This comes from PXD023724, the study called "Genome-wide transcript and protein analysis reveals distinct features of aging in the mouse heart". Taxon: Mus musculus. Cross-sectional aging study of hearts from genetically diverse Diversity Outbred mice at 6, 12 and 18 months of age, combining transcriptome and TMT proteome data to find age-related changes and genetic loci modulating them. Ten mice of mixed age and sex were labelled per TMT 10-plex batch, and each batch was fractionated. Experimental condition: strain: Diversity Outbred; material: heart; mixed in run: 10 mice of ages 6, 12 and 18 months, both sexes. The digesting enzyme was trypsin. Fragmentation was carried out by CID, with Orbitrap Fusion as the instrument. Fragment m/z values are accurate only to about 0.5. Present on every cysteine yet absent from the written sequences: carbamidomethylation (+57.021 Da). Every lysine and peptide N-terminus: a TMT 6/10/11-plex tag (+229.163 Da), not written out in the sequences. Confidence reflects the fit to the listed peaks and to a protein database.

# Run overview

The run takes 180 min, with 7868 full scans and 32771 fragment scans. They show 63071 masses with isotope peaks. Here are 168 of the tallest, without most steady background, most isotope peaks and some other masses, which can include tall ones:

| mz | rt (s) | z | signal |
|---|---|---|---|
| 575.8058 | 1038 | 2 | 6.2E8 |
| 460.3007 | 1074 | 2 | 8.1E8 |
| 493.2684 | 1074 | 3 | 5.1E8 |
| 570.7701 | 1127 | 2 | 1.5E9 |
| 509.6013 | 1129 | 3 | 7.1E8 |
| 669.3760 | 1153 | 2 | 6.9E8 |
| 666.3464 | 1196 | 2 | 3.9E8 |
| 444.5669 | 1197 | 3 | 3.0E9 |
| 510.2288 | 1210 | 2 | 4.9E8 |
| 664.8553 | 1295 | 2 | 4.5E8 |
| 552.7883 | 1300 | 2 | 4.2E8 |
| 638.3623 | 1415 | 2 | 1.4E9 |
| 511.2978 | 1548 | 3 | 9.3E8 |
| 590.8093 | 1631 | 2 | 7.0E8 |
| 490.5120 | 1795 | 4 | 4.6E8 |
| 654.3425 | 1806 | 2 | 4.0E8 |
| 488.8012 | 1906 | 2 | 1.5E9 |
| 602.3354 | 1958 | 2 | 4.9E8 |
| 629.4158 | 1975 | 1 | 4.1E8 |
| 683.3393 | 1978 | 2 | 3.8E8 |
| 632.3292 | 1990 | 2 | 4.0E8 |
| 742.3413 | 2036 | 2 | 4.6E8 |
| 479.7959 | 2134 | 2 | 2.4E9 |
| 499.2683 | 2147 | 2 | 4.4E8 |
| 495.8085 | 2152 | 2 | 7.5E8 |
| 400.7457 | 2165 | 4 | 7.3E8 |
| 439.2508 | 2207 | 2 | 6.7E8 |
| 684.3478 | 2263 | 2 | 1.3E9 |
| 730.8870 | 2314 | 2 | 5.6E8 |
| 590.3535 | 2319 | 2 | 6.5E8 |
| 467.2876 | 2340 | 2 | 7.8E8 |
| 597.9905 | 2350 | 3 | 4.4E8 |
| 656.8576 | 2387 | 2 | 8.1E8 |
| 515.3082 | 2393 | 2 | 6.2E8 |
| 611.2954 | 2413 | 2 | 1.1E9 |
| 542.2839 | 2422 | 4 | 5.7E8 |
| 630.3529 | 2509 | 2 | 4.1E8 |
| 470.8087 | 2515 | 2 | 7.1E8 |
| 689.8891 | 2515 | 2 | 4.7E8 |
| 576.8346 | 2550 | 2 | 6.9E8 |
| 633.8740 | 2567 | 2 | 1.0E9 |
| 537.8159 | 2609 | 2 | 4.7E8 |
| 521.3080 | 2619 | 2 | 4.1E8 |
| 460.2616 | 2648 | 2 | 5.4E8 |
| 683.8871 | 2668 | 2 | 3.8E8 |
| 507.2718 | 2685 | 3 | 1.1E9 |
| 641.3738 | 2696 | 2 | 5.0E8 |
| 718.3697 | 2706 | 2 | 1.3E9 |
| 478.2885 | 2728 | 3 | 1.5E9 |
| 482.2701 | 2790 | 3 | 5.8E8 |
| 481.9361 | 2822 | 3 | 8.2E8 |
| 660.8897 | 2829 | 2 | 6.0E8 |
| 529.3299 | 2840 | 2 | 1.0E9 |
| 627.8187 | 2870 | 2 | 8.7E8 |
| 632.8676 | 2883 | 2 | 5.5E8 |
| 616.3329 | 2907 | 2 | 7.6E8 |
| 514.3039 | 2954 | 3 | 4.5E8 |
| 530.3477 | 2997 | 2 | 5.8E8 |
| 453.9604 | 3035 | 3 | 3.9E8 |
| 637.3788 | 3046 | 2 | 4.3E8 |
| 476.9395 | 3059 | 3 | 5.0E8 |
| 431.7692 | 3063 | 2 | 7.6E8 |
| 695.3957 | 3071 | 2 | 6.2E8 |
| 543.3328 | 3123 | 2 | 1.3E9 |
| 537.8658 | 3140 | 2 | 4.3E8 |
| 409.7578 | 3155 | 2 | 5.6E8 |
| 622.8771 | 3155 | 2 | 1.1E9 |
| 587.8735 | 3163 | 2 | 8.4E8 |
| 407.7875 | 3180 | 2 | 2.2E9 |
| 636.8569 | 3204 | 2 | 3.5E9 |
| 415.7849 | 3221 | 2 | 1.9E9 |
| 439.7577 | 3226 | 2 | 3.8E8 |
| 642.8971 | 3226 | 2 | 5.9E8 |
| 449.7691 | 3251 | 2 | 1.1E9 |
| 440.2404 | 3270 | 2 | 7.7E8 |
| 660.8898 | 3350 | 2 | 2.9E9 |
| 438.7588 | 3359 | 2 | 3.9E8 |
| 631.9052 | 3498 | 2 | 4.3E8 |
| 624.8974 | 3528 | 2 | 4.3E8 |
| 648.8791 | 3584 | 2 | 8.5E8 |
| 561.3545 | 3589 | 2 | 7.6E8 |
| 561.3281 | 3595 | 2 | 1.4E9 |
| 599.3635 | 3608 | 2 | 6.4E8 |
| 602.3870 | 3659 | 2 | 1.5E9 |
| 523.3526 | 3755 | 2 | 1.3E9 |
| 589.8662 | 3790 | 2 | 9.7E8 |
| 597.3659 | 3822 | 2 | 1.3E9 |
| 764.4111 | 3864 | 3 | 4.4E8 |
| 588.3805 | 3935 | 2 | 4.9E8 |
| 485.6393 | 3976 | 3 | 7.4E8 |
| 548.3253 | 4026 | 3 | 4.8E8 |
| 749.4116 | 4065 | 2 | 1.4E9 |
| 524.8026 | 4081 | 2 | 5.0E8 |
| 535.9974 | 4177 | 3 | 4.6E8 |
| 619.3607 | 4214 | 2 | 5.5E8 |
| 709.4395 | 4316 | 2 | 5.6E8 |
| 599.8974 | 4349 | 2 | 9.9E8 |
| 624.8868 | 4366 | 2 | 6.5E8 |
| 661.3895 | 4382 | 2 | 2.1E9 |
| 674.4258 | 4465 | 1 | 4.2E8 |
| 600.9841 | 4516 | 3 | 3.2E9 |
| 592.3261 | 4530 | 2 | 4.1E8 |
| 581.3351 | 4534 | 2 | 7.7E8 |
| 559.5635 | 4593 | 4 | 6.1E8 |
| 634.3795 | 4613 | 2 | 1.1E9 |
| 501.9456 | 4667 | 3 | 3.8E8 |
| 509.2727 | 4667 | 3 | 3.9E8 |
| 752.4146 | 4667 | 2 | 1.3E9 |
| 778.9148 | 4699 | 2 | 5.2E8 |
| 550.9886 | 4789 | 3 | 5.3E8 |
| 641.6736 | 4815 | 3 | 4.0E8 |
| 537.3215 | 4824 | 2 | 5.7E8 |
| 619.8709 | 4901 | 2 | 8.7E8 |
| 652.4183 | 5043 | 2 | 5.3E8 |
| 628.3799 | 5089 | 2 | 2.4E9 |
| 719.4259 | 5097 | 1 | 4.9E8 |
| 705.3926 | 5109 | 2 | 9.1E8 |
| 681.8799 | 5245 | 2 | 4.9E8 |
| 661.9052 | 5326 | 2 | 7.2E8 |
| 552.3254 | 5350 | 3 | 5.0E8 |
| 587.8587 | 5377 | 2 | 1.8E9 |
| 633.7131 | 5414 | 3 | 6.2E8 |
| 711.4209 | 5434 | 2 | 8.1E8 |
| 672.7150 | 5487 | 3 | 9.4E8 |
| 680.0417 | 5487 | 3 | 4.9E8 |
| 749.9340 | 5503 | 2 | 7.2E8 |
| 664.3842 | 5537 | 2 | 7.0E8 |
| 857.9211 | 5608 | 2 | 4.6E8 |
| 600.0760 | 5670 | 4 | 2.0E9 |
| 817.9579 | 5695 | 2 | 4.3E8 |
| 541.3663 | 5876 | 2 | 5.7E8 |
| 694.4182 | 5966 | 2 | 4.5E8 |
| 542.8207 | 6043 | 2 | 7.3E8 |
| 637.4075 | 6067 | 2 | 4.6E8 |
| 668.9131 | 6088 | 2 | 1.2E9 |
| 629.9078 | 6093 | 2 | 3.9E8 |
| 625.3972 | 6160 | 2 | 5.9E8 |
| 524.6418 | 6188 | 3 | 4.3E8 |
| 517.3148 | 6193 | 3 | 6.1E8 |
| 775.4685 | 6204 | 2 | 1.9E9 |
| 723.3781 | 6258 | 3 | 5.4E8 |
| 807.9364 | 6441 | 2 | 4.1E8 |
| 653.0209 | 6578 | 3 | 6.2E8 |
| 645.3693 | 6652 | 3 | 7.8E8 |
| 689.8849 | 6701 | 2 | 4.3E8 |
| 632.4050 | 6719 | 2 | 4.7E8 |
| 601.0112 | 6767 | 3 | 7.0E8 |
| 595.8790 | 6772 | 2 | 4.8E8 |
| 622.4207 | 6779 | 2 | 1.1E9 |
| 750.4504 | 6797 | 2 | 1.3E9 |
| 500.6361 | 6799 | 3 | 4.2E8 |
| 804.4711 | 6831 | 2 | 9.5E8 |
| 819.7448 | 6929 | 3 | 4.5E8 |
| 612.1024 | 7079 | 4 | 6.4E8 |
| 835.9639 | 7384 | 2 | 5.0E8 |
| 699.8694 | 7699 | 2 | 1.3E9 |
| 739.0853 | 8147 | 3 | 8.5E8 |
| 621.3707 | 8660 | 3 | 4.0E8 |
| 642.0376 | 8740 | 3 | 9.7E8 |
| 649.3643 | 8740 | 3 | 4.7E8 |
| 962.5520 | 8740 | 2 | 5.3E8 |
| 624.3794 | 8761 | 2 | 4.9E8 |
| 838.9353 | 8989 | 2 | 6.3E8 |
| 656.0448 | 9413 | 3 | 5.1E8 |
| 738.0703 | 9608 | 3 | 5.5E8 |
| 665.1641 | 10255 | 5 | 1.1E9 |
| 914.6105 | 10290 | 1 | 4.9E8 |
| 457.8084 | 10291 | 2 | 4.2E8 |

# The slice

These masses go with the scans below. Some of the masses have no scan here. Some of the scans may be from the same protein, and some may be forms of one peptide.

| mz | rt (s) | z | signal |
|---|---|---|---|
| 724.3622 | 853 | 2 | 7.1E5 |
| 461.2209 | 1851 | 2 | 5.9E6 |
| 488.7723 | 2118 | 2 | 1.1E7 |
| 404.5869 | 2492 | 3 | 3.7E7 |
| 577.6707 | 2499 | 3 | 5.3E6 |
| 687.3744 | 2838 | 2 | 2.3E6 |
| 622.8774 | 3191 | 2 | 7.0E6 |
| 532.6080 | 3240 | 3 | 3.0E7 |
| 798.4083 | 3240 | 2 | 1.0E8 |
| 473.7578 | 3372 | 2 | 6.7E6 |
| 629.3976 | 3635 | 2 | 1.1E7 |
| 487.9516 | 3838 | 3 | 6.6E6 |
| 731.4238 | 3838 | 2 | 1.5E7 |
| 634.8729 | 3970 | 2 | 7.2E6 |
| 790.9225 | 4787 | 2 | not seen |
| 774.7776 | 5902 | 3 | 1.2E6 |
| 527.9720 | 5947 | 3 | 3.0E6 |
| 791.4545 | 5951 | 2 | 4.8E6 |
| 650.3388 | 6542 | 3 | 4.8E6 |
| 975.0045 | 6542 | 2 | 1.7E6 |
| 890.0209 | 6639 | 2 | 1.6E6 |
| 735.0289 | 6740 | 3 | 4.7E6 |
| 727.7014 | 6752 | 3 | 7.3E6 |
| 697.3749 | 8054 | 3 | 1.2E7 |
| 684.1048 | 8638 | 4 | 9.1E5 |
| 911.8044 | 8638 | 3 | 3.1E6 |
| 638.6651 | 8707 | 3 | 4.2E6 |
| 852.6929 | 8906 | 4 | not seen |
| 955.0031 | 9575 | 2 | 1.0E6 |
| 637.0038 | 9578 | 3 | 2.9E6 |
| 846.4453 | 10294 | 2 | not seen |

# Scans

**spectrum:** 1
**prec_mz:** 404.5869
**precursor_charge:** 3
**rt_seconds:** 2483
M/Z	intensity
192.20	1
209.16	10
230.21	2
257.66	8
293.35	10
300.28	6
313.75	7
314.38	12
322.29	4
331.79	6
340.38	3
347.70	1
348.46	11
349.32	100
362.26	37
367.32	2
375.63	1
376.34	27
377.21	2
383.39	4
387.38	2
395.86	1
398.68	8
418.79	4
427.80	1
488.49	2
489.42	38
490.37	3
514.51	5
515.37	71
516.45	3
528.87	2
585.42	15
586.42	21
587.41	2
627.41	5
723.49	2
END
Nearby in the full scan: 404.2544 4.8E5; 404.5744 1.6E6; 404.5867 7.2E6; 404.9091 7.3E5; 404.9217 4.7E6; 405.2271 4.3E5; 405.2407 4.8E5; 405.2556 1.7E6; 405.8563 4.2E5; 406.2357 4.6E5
Peak assignments: 376.34 -> y1 | 489.42 -> y2 | 313.75 -> y3++ | 349.32 -> y4++ | 515.37 -> b3 | 586.42 -> b4 | 723.49 -> b5 | 362.26 -> b5++ | 418.79 -> b6++ | 398.68 -> prec-H2O+++ | 377.21 -> y1 isotope | 490.37 -> y2 isotope | 516.45 -> b3 isotope | 587.41 -> b4 isotope
First choice: GLDAHLK
Assignment confidence: confident
Protein: Spectrin beta chain, erythrocytic (Sptb, P15508)

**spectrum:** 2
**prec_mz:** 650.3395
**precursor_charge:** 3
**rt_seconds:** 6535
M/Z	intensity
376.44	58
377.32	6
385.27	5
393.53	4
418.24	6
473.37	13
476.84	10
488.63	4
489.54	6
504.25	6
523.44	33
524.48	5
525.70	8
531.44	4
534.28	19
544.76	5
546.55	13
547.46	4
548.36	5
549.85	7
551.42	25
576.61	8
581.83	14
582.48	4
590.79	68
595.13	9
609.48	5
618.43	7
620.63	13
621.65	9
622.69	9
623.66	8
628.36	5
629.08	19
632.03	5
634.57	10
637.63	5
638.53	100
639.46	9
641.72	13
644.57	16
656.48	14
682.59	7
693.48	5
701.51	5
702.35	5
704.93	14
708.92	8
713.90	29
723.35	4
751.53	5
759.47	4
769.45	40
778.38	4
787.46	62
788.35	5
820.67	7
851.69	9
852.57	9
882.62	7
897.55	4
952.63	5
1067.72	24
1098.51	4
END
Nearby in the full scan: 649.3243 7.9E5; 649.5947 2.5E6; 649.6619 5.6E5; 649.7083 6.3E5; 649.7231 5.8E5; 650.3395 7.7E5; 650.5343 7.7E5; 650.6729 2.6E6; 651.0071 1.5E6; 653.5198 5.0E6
Peak assignments: 376.44 -> y1 | 523.44 -> y2 | 638.53 -> y3 | 769.45 -> y4 | 882.62 -> y5 | 549.85 -> y7++ | 551.42 -> b3 | 851.69 -> b6 | 952.63 -> b7 | 476.84 -> b7++ | 1067.72 -> b8 | 534.28 -> b8++ | 590.79 -> b9++ | 656.48 -> b10++ | 713.90 -> b11++ | 787.46 -> b12++ | 751.53 -> y4-H2O | 581.83 -> b9-H2O++ | 704.93 -> b11-H2O++ | 644.57 -> prec-H2O+++ | 377.32 -> y1 isotope | 524.48 -> y2 isotope | 639.46 -> y3 isotope
First choice: YSAVSNTDLMDFK
Assignment confidence: confident
Protein: Natriuretic peptides A (Nppa, P05125)

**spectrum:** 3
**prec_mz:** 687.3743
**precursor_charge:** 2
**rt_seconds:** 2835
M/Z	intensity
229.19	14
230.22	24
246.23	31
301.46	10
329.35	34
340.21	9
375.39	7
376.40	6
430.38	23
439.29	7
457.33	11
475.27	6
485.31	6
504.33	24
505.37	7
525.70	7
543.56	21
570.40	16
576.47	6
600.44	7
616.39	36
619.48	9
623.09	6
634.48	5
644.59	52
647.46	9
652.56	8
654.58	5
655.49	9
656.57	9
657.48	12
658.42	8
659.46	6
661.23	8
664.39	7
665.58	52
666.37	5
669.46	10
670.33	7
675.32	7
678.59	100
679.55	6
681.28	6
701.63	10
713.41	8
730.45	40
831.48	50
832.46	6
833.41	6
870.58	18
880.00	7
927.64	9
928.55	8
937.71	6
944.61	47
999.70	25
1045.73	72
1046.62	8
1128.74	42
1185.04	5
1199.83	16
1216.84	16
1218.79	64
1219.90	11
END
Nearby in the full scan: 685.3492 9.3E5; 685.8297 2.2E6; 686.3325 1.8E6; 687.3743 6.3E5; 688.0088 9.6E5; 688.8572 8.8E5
Peak assignments: 246.23 -> y2 | 375.39 -> y3 | 504.33 -> y4 | 730.45 -> y6 | 831.48 -> y7 | 944.61 -> y8 | 1045.73 -> y9 | 329.35 -> b1 | 430.38 -> b2 | 543.56 -> b3 | 644.59 -> b4 | 870.58 -> b6 | 999.70 -> b7 | 1128.74 -> b8 | 1199.83 -> b9 | 229.19 -> y2-NH3 | 616.39 -> y5-NH3 | 713.41 -> y6-NH3 | 927.64 -> y8-NH3 | 301.46 -> a1 | 678.59 -> prec-H2O++ | 505.37 -> y4 isotope | 832.46 -> y7 isotope | 1046.62 -> y9 isotope
First choice: VTLTPEEEAR
Assignment confidence: confident
Protein: L-lactate dehydrogenase A chain (Ldha, P06151)

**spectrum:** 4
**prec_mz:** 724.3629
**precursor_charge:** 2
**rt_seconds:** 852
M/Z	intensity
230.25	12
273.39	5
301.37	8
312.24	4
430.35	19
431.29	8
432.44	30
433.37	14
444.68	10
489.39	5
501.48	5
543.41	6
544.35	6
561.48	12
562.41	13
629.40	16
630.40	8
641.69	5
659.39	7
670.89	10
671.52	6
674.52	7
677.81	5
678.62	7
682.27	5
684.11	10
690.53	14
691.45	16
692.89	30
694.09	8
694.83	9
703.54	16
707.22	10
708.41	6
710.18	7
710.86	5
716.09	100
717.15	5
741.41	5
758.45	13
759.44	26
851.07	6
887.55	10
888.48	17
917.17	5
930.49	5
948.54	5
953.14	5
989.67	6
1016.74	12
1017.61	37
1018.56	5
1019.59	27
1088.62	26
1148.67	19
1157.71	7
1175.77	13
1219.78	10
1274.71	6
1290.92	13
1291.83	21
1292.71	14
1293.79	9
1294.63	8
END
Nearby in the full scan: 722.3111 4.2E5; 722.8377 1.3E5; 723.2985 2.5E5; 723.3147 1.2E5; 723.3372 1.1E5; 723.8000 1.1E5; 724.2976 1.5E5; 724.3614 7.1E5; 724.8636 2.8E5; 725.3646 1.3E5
Peak assignments: 432.44 -> y4 | 561.48 -> y5 | 690.53 -> y6 | 301.37 -> b1 | 430.35 -> b2 | 501.48 -> b3 | 629.40 -> b4 | 758.45 -> b5 | 887.55 -> b6 | 1016.74 -> b7 | 543.41 -> y5-H2O | 544.35 -> y5-NH3 | 930.49 -> y8-NH3 | 741.41 -> b5-NH3 | 1157.71 -> b9-NH3 | 273.39 -> a1 | 431.29 -> b2 isotope | 630.40 -> b4 isotope
First choice: AEAQEEEASVR
Assignment confidence: confident
Protein: WD repeat-containing protein 46 (Wdr46, Q9Z0H1)

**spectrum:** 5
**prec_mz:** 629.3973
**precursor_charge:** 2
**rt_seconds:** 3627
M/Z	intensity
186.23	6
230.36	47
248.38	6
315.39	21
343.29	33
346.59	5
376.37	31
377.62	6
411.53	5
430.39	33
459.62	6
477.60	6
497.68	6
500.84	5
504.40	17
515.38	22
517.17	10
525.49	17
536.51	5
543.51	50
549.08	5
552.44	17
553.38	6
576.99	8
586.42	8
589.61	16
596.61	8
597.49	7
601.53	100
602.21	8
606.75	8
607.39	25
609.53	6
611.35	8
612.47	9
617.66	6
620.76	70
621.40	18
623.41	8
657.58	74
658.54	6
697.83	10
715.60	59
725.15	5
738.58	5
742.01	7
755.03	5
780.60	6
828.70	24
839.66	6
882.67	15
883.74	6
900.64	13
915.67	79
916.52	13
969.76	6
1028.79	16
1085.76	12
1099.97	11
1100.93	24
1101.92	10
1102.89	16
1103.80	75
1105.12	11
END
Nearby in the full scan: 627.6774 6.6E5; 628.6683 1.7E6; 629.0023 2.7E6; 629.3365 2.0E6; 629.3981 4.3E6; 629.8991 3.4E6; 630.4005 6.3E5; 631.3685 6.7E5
Peak assignments: 376.37 -> y1 | 504.40 -> y2 | 601.53 -> y3 | 715.60 -> y4 | 828.70 -> y5 | 915.67 -> y6 | 343.29 -> b1 | 430.39 -> b2 | 543.51 -> b3 | 657.58 -> b4 | 882.67 -> b6 | 525.49 -> b3-H2O | 315.39 -> a1 | 515.38 -> a3 | 620.76 -> prec-H2O++ | 658.54 -> b4 isotope | 883.74 -> b6 isotope | 916.52 -> y6 isotope
First choice: LSINPQK
Assignment confidence: confident
Protein: Beta-centractin (Actr1b, Q8R5C5) (or a close relative)

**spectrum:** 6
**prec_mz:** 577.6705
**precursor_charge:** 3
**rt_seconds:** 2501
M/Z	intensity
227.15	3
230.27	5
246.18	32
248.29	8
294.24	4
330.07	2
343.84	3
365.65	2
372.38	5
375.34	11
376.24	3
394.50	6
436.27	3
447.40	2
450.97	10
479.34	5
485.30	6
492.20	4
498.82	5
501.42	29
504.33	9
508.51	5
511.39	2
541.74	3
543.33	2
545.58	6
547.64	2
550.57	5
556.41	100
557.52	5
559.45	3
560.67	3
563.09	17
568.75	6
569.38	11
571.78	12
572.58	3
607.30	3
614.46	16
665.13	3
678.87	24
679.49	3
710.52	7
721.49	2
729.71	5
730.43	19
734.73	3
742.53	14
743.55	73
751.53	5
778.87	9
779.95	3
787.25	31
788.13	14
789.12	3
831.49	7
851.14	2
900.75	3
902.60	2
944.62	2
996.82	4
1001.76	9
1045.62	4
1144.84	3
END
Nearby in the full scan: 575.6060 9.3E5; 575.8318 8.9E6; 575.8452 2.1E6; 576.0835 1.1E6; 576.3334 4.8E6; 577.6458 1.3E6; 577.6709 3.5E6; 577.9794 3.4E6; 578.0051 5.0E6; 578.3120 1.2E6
Compared with scan 3, this peptide measures about 357.26 Da heavier. The peaks in common include scan 3's y2, y3, y4, y6, y7, y8 and y9. Moved by the same mass: that scan's b3 to 900.75 (b4 here), b4 to 1001.76 (b5 here).
Peak assignments: 246.18 -> y2 | 375.34 -> y3 | 504.33 -> y4 | 730.43 -> y6 | 831.49 -> y7 | 944.62 -> y8 | 1045.62 -> y9 | 343.84 -> b2++ | 900.75 -> b4 | 450.97 -> b4++ | 1001.76 -> b5 | 501.42 -> b5++ | 614.46 -> b7++ | 678.87 -> b8++ | 743.55 -> b9++ | 778.87 -> b10++ | 559.45 -> a1 | 571.78 -> prec-H2O+++ | 376.24 -> y3 isotope
First choice: KVTLTPEEEAR
Assignment confidence: confident
Protein: L-lactate dehydrogenase A chain (Ldha, P06151)

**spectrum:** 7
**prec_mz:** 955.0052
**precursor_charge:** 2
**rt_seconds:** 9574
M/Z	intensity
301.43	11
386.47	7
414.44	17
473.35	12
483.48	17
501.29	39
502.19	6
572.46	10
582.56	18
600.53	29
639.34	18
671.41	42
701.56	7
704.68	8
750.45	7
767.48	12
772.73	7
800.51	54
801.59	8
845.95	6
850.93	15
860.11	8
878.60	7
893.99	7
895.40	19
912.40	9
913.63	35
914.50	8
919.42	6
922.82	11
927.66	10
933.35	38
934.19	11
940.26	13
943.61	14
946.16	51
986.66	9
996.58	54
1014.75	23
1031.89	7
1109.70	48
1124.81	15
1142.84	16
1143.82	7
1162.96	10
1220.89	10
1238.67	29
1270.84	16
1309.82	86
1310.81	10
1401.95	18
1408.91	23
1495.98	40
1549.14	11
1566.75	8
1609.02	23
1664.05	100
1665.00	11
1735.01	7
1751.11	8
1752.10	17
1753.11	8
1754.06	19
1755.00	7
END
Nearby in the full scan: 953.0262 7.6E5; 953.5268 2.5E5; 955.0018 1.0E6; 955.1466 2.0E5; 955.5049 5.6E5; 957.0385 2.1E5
Peak assignments: 639.34 -> y5 | 767.48 -> y6 | 895.40 -> y7 | 996.58 -> y8 | 1109.70 -> y9 | 1238.67 -> y10 | 1309.82 -> y11 | 1408.91 -> y12 | 1495.98 -> y13 | 1609.02 -> y14 | 301.43 -> b1 | 414.44 -> b2 | 501.29 -> b3 | 600.53 -> b4 | 671.41 -> b5 | 800.51 -> b6 | 913.63 -> b7 | 1014.75 -> b8 | 1142.84 -> b9 | 1270.84 -> b10 | 1401.95 -> b11 | 1549.14 -> b12 | 1664.05 -> b13 | 1735.01 -> b14 | 750.45 -> y6-NH3 | 878.60 -> y7-NH3 | 483.48 -> b3-H2O | 582.56 -> b4-H2O | 1124.81 -> b9-H2O | 386.47 -> a2 | 473.35 -> a3 | 572.46 -> a4 | 772.73 -> a6 | 986.66 -> a8 | 946.16 -> prec-H2O++ | 502.19 -> b3 isotope | 801.59 -> b6 isotope | 914.50 -> b7 isotope | 1143.82 -> b9 isotope | 1310.81 -> y11 isotope | 1665.00 -> b13 isotope
First choice: ALSVAELTQQMFDAR
Assignment confidence: confident
Protein: Tubulin beta-1 chain (Tubb1, A2AQ07)

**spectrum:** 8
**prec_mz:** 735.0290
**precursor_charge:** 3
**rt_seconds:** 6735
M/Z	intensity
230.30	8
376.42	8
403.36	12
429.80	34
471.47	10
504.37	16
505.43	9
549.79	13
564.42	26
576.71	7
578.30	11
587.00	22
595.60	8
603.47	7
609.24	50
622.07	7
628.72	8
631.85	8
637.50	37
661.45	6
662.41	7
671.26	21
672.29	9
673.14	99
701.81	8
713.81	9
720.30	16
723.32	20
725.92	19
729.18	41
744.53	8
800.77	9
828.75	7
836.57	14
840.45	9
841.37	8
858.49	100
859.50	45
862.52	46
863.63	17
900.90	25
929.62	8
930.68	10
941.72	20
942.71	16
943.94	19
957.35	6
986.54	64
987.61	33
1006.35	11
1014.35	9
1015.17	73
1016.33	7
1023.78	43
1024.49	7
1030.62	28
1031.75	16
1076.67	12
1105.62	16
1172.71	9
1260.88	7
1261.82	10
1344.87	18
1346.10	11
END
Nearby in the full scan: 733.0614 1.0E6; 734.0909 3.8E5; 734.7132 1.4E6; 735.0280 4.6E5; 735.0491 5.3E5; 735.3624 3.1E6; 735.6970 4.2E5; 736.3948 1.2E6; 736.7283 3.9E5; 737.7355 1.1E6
Peak assignments: 403.36 -> y3 | 603.47 -> y5 | 1105.62 -> y9 | 622.07 -> y10++ | 943.94 -> y17++ | 549.79 -> b9++ | 836.57 -> b14++ | 957.35 -> b16++ | 1015.17 -> b17++ | 862.52 -> a7 | 744.53 -> b12++ or b6-H2O | 800.77 -> y14++ or b13++ | 900.90 -> b15++ or y16++ | 729.18 -> prec-H2O+++
First choice: SSLSSAQADFNQLAELDR, carrying a sodium ion in place of a proton (+21.982 Da) at an undetermined site
Assignment confidence: possible
Protein: Spectrin alpha chain, non-erythrocytic 1 (Sptan1, P16546), if the peptide is right

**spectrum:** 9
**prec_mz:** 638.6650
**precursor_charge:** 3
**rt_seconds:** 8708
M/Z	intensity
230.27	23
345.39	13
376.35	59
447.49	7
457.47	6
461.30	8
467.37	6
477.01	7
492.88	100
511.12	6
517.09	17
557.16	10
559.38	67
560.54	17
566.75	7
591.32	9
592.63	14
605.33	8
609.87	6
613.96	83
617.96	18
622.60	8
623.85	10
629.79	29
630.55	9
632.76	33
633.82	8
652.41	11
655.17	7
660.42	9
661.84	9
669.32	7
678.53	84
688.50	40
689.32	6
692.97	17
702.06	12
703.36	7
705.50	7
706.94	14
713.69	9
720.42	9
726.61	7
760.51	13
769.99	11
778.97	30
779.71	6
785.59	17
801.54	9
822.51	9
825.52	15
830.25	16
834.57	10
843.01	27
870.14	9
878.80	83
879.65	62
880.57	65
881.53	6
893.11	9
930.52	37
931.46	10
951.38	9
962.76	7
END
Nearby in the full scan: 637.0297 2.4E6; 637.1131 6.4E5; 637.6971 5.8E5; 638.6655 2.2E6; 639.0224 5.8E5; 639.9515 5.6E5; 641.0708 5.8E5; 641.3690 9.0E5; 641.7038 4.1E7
Peak assignments: none
First choice: unknown

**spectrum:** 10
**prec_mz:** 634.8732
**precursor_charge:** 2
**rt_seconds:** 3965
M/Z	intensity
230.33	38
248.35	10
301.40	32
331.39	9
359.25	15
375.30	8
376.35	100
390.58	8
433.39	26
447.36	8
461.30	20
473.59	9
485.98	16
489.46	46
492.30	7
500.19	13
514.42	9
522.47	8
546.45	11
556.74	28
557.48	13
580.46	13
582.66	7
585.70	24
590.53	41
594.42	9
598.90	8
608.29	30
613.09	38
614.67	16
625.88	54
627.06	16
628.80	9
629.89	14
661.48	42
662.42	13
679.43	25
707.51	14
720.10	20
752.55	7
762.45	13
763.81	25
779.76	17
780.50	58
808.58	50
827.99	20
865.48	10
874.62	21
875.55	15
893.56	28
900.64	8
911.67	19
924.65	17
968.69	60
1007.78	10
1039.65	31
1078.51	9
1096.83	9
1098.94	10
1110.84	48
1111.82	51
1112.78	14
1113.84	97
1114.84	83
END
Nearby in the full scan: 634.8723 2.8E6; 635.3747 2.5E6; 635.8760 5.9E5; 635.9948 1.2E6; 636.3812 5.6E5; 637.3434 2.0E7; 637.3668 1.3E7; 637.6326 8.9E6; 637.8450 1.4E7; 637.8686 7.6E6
Peak assignments: 376.35 -> y1 | 489.46 -> y2 | 590.53 -> y3 | 661.48 -> y4 | 331.39 -> y4++ | 808.58 -> y5 | 968.69 -> y6 | 301.40 -> b1 | 461.30 -> b2 | 608.29 -> b3 | 679.43 -> b4 | 780.50 -> b5 | 893.56 -> b6 | 762.45 -> b5-H2O | 433.39 -> a2 | 580.46 -> a3 | 752.55 -> a5 | 625.88 -> prec-H2O++ | 662.42 -> y4 isotope
First choice: ACFATIK
Assignment confidence: confident
Protein: Isocitrate dehydrogenase [NAD] subunit alpha, mitochondrial (Idh3a, Q9D6R2)

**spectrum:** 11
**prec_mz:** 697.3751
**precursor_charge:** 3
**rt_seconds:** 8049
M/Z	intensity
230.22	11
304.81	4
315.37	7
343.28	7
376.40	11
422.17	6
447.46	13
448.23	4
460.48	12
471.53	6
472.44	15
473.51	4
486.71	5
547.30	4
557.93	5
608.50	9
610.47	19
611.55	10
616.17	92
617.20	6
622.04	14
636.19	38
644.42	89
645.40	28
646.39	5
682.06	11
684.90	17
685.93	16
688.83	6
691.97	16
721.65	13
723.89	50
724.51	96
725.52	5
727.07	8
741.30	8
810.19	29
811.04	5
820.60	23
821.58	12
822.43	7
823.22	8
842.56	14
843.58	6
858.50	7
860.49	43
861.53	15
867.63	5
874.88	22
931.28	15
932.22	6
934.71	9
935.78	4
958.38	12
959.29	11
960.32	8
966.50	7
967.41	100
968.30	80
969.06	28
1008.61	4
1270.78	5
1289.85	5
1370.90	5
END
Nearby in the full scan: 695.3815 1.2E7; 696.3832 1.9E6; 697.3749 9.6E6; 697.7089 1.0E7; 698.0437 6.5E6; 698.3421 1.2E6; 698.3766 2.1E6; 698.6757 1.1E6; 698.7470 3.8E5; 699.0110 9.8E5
Peak assignments: none
First choice: unassigned

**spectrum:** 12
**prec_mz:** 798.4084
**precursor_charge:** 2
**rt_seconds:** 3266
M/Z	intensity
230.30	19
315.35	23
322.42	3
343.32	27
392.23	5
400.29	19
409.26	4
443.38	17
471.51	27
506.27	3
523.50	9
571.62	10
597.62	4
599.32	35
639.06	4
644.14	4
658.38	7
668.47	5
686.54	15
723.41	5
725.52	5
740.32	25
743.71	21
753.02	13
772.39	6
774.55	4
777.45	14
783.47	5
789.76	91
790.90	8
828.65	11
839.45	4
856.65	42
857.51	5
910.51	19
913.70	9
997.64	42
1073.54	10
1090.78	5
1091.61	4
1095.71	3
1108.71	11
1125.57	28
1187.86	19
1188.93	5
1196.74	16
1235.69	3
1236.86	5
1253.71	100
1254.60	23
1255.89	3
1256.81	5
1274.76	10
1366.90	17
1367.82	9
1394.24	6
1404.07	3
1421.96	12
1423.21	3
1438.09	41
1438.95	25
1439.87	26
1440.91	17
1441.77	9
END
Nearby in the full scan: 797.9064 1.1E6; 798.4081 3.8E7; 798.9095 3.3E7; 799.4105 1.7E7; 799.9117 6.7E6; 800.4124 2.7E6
Peak assignments: 322.42 -> y2 | 409.26 -> y3 | 523.50 -> y4 | 740.32 -> y6 | 910.51 -> y8 | 997.64 -> y9 | 1125.57 -> y10 | 1196.74 -> y11 | 1253.71 -> y12 | 343.32 -> b1 | 400.29 -> b2 | 471.51 -> b3 | 686.54 -> b5 | 743.71 -> b6 | 856.65 -> b7 | 913.70 -> b8 | 1073.54 -> b9 | 1187.86 -> b10 | 1274.76 -> b11 | 1421.96 -> b12 | 392.23 -> y3-NH3 | 506.27 -> y4-NH3 | 723.41 -> y6-NH3 | 1108.71 -> y10-NH3 | 1235.69 -> y12-H2O | 668.47 -> b5-H2O | 725.52 -> b6-H2O | 1256.81 -> b11-H2O | 315.35 -> a1 | 443.38 -> a3 | 571.62 -> a4 | 828.65 -> a7 | 789.76 -> prec-H2O++ | 857.51 -> b7 isotope | 1188.93 -> b10 isotope | 1254.60 -> y12 isotope
First choice: IGAQSGLGCNSFR
Assignment confidence: confident
Protein: Natriuretic peptides A (Nppa, P05125)

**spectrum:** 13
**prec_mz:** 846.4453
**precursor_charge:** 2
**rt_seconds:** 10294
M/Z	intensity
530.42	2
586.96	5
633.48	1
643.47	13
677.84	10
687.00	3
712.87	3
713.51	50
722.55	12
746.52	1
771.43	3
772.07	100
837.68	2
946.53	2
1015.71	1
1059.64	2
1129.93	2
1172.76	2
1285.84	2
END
Peak assignments: 633.48 -> y6 | 1015.71 -> y10 | 946.53 -> b7 | 1059.64 -> b8 | 1172.76 -> b9 | 1285.84 -> b10 | 837.68 -> prec-H2O++
First choice: DM(+15.99)ANPTALLLSAVM
Assignment confidence: probable
Protein: Isocitrate dehydrogenase [NAD] subunit alpha, mitochondrial (Idh3a, Q9D6R2)

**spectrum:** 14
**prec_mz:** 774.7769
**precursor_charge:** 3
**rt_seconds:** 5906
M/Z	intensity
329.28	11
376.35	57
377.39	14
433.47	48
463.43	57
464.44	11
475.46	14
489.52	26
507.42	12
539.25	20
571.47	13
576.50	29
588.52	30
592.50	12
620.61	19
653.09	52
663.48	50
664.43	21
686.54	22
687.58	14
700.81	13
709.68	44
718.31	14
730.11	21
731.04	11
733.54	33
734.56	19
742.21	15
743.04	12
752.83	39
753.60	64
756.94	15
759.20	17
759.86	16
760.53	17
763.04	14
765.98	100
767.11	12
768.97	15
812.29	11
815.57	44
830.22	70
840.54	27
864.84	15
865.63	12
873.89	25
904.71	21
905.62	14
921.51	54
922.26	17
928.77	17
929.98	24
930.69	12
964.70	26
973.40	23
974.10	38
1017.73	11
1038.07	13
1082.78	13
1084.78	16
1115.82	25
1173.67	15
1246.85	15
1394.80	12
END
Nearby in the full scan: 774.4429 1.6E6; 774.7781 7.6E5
Peak assignments: 376.35 -> y1 | 463.43 -> y2 | 576.50 -> y3 | 663.48 -> y4 | 904.71 -> y6 | 1017.73 -> y7 | 686.54 -> b5 | 840.54 -> b7 | 489.52 -> b8++ | 588.52 -> b10++ | 653.09 -> b11++ | 709.68 -> b12++ | 830.22 -> b14++ | 929.98 -> b16++ | 964.70 -> b17-H2O++ | 873.89 -> b15++ or y14-H2O++ | 377.39 -> y1 isotope | 464.44 -> y2 isotope | 664.43 -> y4 isotope | 905.62 -> y6 isotope
First choice: AEAGQPGHVVELQLSLSK with an M+1 precursor
Assignment confidence: confident
Protein: Synaptopodin-2 (Synpo2, Q91YE8)

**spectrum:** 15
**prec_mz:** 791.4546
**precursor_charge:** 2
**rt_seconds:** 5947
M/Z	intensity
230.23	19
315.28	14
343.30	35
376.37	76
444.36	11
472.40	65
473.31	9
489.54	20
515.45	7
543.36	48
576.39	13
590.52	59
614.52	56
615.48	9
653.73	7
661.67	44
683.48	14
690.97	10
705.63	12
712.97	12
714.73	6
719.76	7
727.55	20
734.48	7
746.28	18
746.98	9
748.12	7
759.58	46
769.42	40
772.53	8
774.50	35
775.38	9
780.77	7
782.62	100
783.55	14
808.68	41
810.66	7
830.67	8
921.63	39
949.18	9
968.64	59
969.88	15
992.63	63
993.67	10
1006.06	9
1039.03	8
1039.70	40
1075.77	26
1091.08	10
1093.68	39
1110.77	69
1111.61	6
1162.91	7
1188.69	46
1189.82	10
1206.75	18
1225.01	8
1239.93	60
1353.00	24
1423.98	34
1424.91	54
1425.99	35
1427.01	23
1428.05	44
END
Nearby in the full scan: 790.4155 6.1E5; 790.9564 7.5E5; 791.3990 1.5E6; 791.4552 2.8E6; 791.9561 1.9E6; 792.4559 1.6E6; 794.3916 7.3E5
Compared with scan 10, the neutral mass is about 313.16 Da heavier. Recurring here: that scan's y1, y2, y3, y4, y5 and y6. Shifted by that mass: scan 10's b1 to 614.52 (b4 here), b2 to 774.50 (b5 here), b3 to 921.63 (b6 here), b4 to 992.63 (b7 here), b5 to 1093.68 (b8 here).
Peak assignments: 376.37 -> y1 | 489.54 -> y2 | 590.52 -> y3 | 661.67 -> y4 | 808.68 -> y5 | 968.64 -> y6 | 1039.70 -> y7 | 1110.77 -> y8 | 1239.93 -> y9 | 343.30 -> b1 | 472.40 -> b2 | 543.36 -> b3 | 614.52 -> b4 | 774.50 -> b5 | 921.63 -> b6 | 992.63 -> b7 | 1093.68 -> b8 | 1206.75 -> b9 | 315.28 -> a1 | 444.36 -> a2 | 515.45 -> a3 | 782.62 -> prec-H2O++ | 473.31 -> b2 isotope | 615.48 -> b4 isotope | 775.38 -> b5 isotope | 993.67 -> b7 isotope | 1111.61 -> y8 isotope
First choice: IEAACFATIK
Assignment confidence: confident
Protein: Isocitrate dehydrogenase [NAD] subunit alpha, mitochondrial (Idh3a, Q9D6R2)

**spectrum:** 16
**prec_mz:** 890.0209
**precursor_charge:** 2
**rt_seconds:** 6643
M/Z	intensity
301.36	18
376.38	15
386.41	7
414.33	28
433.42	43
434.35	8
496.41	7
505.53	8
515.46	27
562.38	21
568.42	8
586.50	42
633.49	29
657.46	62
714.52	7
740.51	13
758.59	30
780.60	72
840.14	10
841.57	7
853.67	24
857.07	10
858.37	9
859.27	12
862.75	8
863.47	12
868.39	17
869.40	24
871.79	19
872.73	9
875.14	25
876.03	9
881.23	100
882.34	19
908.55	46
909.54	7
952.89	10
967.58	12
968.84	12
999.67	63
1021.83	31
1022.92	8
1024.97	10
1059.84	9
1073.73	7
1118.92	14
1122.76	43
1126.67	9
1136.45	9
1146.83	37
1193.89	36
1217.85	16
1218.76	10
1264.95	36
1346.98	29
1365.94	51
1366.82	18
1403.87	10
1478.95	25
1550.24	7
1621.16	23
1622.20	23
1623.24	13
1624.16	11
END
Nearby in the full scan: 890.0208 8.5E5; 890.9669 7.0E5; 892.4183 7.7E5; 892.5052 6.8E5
Peak assignments: 376.38 -> y1 | 433.42 -> y2 | 562.38 -> y3 | 633.49 -> y4 | 780.60 -> y5 | 908.55 -> y6 | 1021.83 -> y7 | 1122.76 -> y8 | 1193.89 -> y9 | 1264.95 -> y10 | 1365.94 -> y11 | 1478.95 -> y12 | 301.36 -> b1 | 414.33 -> b2 | 515.46 -> b3 | 586.50 -> b4 | 657.46 -> b5 | 758.59 -> b6 | 871.79 -> b7 | 999.67 -> b8 | 1146.83 -> b9 | 1217.85 -> b10 | 1346.98 -> b11 | 1403.87 -> b12 | 568.42 -> b4-H2O | 853.67 -> b7-H2O | 386.41 -> a2 | 881.23 -> prec-H2O++ | 434.35 -> y2 isotope | 872.73 -> b7 isotope | 909.54 -> y6 isotope | 1022.92 -> y7 isotope | 1218.76 -> b10 isotope | 1366.82 -> y11 isotope
First choice: AITAATLQFAEGK
Assignment confidence: confident
Protein: Spectrin beta chain, erythrocytic (Sptb, P15508)

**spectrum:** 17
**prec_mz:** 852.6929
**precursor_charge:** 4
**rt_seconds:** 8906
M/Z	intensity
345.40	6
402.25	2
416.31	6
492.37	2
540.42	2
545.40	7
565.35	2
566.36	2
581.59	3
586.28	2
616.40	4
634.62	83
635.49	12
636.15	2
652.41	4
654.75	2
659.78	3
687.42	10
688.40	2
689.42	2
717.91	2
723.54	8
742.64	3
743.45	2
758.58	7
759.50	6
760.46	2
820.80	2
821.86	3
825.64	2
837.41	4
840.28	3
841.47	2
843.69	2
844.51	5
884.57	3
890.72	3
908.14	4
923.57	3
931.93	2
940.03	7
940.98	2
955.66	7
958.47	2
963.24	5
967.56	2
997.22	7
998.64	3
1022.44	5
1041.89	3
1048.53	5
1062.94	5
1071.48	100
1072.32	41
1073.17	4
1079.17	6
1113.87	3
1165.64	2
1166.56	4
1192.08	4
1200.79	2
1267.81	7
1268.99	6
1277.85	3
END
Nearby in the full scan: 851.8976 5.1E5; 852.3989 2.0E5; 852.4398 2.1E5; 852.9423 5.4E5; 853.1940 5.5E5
Peak assignments: 345.40 -> y3 | 416.31 -> y4 | 545.40 -> y5 | 616.40 -> y6 | 687.42 -> y7 | 758.58 -> y8 | 1267.81 -> y13 | 634.62 -> y13++ | 742.64 -> b5 | 1071.48 -> b17++ | 540.42 -> b3-H2O | 688.40 -> y7 isotope | 1268.99 -> y13 isotope
First choice: QAEAILSNQEYTLAHLEPPDSLAAAEAGIR
Assignment confidence: probable
Protein: Spectrin beta chain, erythrocytic (Sptb, P15508)

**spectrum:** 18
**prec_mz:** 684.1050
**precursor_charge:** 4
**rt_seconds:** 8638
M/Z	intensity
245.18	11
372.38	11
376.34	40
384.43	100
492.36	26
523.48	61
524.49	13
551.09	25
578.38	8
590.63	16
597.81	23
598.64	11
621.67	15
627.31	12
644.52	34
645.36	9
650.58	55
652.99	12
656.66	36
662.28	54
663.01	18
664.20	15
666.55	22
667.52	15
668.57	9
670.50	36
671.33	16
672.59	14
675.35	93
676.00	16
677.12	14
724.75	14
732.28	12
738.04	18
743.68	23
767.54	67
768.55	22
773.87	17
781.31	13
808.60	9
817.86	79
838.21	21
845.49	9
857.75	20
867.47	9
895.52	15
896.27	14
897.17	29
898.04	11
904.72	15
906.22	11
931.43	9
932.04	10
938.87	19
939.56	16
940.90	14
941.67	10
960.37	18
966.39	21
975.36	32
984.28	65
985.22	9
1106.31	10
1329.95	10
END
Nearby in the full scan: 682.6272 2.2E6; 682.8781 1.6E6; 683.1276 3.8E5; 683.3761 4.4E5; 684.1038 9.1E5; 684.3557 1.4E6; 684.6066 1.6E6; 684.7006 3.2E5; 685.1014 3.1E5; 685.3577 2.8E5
Peak assignments: 376.34 -> y1 | 523.48 -> y2 | 670.50 -> y3 | 767.54 -> y4 | 384.43 -> y4++ | 656.66 -> y10++ | 817.86 -> y13++ | 895.52 -> y15++ | 644.52 -> b4 | 743.68 -> b5 | 857.75 -> b6 | 897.17 -> b16++ | 940.90 -> b17++ | 984.28 -> b18++ | 1106.31 -> b20++ | 975.36 -> b18-H2O++ | 524.49 -> y2 isotope | 645.36 -> b4 isotope | 671.33 -> y3 isotope | 768.55 -> y4 isotope
First choice: VEGEVNSGVGQDGSLLSSPFFK with a sodium ion in place of a proton (+21.982 Da) (unlocalised)
Assignment confidence: probable
Protein: Predicted gene, 58354 (Gm58354, A0AAQ4VMW9)

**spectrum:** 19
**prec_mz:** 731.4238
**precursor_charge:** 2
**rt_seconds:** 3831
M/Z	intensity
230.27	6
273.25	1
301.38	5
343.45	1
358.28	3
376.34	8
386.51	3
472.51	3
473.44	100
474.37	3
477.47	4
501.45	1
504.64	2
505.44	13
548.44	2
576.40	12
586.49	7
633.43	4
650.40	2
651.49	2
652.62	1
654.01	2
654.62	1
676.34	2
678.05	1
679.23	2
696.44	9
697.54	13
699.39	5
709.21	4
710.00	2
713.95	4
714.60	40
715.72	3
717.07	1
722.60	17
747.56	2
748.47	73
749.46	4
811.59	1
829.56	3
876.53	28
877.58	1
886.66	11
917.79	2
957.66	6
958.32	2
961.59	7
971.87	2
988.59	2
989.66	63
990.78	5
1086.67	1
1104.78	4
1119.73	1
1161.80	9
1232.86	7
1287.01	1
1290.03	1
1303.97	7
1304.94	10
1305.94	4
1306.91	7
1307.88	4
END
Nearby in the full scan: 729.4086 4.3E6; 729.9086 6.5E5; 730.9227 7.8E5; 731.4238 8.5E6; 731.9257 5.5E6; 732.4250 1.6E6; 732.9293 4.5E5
Peak assignments: 376.34 -> y1 | 473.44 -> y2 | 586.49 -> y3 | 714.60 -> y4 | 829.56 -> y5 | 886.66 -> y6 | 957.66 -> y7 | 1104.78 -> y8 | 1161.80 -> y9 | 301.38 -> b1 | 358.28 -> b2 | 505.44 -> b3 | 576.40 -> b4 | 633.43 -> b5 | 748.47 -> b6 | 876.53 -> b7 | 989.66 -> b8 | 696.44 -> y4-H2O | 697.54 -> y4-NH3 | 811.59 -> y5-H2O | 477.47 -> a3 | 548.44 -> a4 | 961.59 -> a8 | 722.60 -> prec-H2O++ | 474.37 -> y2 isotope | 715.72 -> y4 isotope | 749.46 -> b6 isotope | 877.58 -> b7 isotope | 990.78 -> b8 isotope
First choice: AGFAGDQIPK
Assignment confidence: confident
Protein: Beta-centractin (Actr1b, Q8R5C5) (or a close relative)

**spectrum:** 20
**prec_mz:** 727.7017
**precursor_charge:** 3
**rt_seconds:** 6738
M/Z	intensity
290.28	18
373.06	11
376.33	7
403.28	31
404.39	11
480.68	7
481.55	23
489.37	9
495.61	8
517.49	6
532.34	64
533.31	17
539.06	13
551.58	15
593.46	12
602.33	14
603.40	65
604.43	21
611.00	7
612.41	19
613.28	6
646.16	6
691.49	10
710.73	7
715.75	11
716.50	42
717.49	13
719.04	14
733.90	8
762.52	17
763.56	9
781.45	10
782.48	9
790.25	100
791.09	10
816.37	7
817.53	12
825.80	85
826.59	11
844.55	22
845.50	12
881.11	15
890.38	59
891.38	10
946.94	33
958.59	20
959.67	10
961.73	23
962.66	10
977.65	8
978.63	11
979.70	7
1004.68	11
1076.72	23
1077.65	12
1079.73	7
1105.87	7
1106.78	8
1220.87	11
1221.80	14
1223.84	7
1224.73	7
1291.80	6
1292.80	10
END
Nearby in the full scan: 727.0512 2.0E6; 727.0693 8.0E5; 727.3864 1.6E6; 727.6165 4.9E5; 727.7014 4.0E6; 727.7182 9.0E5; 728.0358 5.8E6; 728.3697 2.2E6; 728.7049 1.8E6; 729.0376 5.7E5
Peak assignments: 290.28 -> y2 | 403.28 -> y3 | 532.34 -> y4 | 603.40 -> y5 | 716.50 -> y6 | 844.55 -> y7 | 958.59 -> y8 | 611.00 -> y10++ | 1291.80 -> y11 | 710.73 -> y12++ | 517.49 -> b3 | 691.49 -> b5 | 762.52 -> b6 | 961.73 -> b8 | 481.55 -> b8++ | 1076.72 -> b9 | 539.06 -> b9++ | 1223.84 -> b10 | 612.41 -> b10++ | 790.25 -> b13++ | 825.80 -> b14++ | 890.38 -> b15++ | 946.94 -> b16++ | 376.33 -> a2 | 489.37 -> a3 | 533.31 -> y4 isotope | 717.49 -> y6 isotope | 763.56 -> b6 isotope | 845.50 -> y7 isotope | 959.67 -> y8 isotope | 962.66 -> b8 isotope | 1077.65 -> b9 isotope
First choice: SSLSSAQADFNQLAELDR
Assignment confidence: confident
Protein: Spectrin alpha chain, non-erythrocytic 1 (Sptan1, P16546)

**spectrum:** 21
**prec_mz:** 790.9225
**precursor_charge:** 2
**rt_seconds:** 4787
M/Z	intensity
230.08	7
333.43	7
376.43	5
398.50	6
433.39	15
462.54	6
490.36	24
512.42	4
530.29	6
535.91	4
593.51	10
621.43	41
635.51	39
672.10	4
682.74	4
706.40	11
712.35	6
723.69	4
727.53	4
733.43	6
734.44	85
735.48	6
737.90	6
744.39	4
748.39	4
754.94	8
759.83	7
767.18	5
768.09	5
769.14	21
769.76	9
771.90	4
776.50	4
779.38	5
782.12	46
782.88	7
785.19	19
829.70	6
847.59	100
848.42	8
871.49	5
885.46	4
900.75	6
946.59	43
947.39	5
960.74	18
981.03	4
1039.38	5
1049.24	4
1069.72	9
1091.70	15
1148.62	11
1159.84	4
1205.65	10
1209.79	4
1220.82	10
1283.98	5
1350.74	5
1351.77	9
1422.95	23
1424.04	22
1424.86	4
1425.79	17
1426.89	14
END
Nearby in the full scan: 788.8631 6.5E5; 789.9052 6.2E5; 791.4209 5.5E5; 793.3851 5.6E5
Peak assignments: 376.43 -> y1 | 433.39 -> y2 | 635.51 -> y4 | 847.59 -> y6 | 960.74 -> y7 | 1091.70 -> y8 | 1220.82 -> y9 | 490.36 -> b2 | 621.43 -> b3 | 734.44 -> b4 | 946.59 -> b6 | 1148.62 -> b8 | 1205.65 -> b9 | 733.43 -> y5-NH3 | 829.70 -> y6-H2O | 333.43 -> a1 | 593.51 -> a3 | 706.40 -> a4 | 782.12 -> prec-H2O++ | 735.48 -> b4 isotope | 848.42 -> y6 isotope | 947.39 -> b6 isotope
First choice: MEMLPDTTGK
Assignment confidence: confident
Protein: Synaptopodin-2 (Synpo2, Q91YE8)

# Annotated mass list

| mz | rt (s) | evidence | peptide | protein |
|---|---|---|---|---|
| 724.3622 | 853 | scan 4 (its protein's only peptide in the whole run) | AEAQEEEASVR | Wdr46 (rests on one peptide) |
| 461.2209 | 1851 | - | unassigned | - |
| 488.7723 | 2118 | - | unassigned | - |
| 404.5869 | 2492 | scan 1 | GLDAHLK | Sptb |
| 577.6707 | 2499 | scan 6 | KVTLTPEEEAR | Ldha |
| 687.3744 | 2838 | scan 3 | VTLTPEEEAR | Ldha |
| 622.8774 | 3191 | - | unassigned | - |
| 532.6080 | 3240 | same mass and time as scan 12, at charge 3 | IGAQSGLGCNSFR | Nppa |
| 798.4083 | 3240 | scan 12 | IGAQSGLGCNSFR | Nppa |
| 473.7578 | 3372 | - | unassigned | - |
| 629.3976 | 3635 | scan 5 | LSINPQK | Actr1b (or a close relative) |
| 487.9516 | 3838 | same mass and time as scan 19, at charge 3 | AGFAGDQIPK | Actr1b (or a close relative) |
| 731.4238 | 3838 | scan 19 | AGFAGDQIPK | Actr1b (or a close relative) |
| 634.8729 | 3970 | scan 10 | ACFATIK | Idh3a |
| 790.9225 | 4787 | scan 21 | MEMLPDTTGK | Synpo2 |
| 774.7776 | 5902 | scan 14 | AEAGQPGHVVELQLSLSK with an M+1 precursor | Synpo2 |
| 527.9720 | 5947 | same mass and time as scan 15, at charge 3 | IEAACFATIK | Idh3a |
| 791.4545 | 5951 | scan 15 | IEAACFATIK | Idh3a |
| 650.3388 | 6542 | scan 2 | YSAVSNTDLMDFK | Nppa |
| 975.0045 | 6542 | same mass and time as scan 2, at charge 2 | YSAVSNTDLMDFK | Nppa |
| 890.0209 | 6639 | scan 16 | AITAATLQFAEGK | Sptb |
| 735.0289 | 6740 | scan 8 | SSLSSAQADFNQLAELDR + a sodium ion in place of a proton (+21.982 Da) (site open) (only a guess) | Sptan1, if the peptide is right |
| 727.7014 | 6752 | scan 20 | SSLSSAQADFNQLAELDR | Sptan1 |
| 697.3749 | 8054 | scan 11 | unassigned | - |
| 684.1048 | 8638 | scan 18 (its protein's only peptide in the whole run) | VEGEVNSGVGQDGSLLSSPFFK, carrying a sodium ion in place of a proton (+21.982 Da) at an undetermined site | Predicted gene, 58354 (A0AAQ4VMW9) (rests on one peptide) |
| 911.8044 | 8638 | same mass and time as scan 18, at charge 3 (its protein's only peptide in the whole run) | VEGEVNSGVGQDGSLLSSPFFK with a sodium ion in place of a proton (+21.982 Da); the site is not settled | Predicted gene, 58354 (A0AAQ4VMW9) (rests on one peptide) |
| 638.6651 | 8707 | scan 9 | unassigned | - |
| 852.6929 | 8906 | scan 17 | QAEAILSNQEYTLAHLEPPDSLAAAEAGIR | Sptb |
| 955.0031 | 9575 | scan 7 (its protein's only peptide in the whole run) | ALSVAELTQQMFDAR | Tubb1 (rests on one peptide) |
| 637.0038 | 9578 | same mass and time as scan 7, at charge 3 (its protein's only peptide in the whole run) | ALSVAELTQQMFDAR | Tubb1 (rests on one peptide) |
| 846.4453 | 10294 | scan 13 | DM(+15.99)ANPTALLLSAVM | Idh3a |

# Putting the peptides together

- Scans 1, 16 and 17: 3 peptides of Spectrin beta chain, erythrocytic (Sptb, P15508). These scans cover residues 578-590, 680-686 and 1171-1200 of its 2128 residues.
- Scans 2 and 12: 2 peptides of Natriuretic peptides A (Nppa, P05125). These scans cover residues 28-40 and 137-149 of its 152 residues.
- Scans 3 and 6: 2 peptides of L-lactate dehydrogenase A chain (Ldha, P06151). These scans cover residues 305-315 of its 332 residues.
- Scans 5 and 19: 2 peptides of Beta-centractin (Actr1b, Q8R5C5). These scans cover residues 23-32 and 224-230 of its 376 residues. Each could also come from a close relative.
- Scans 10, 13 and 15: 3 peptides of Isocitrate dehydrogenase [NAD] subunit alpha, mitochondrial (Idh3a, Q9D6R2). These scans cover residues 300-313 and 327-336 of its 366 residues.
- Scans 14 and 21: 2 peptides of Synaptopodin-2 (Synpo2, Q91YE8). These scans cover residues 182-199 and 474-483 of its 1087 residues.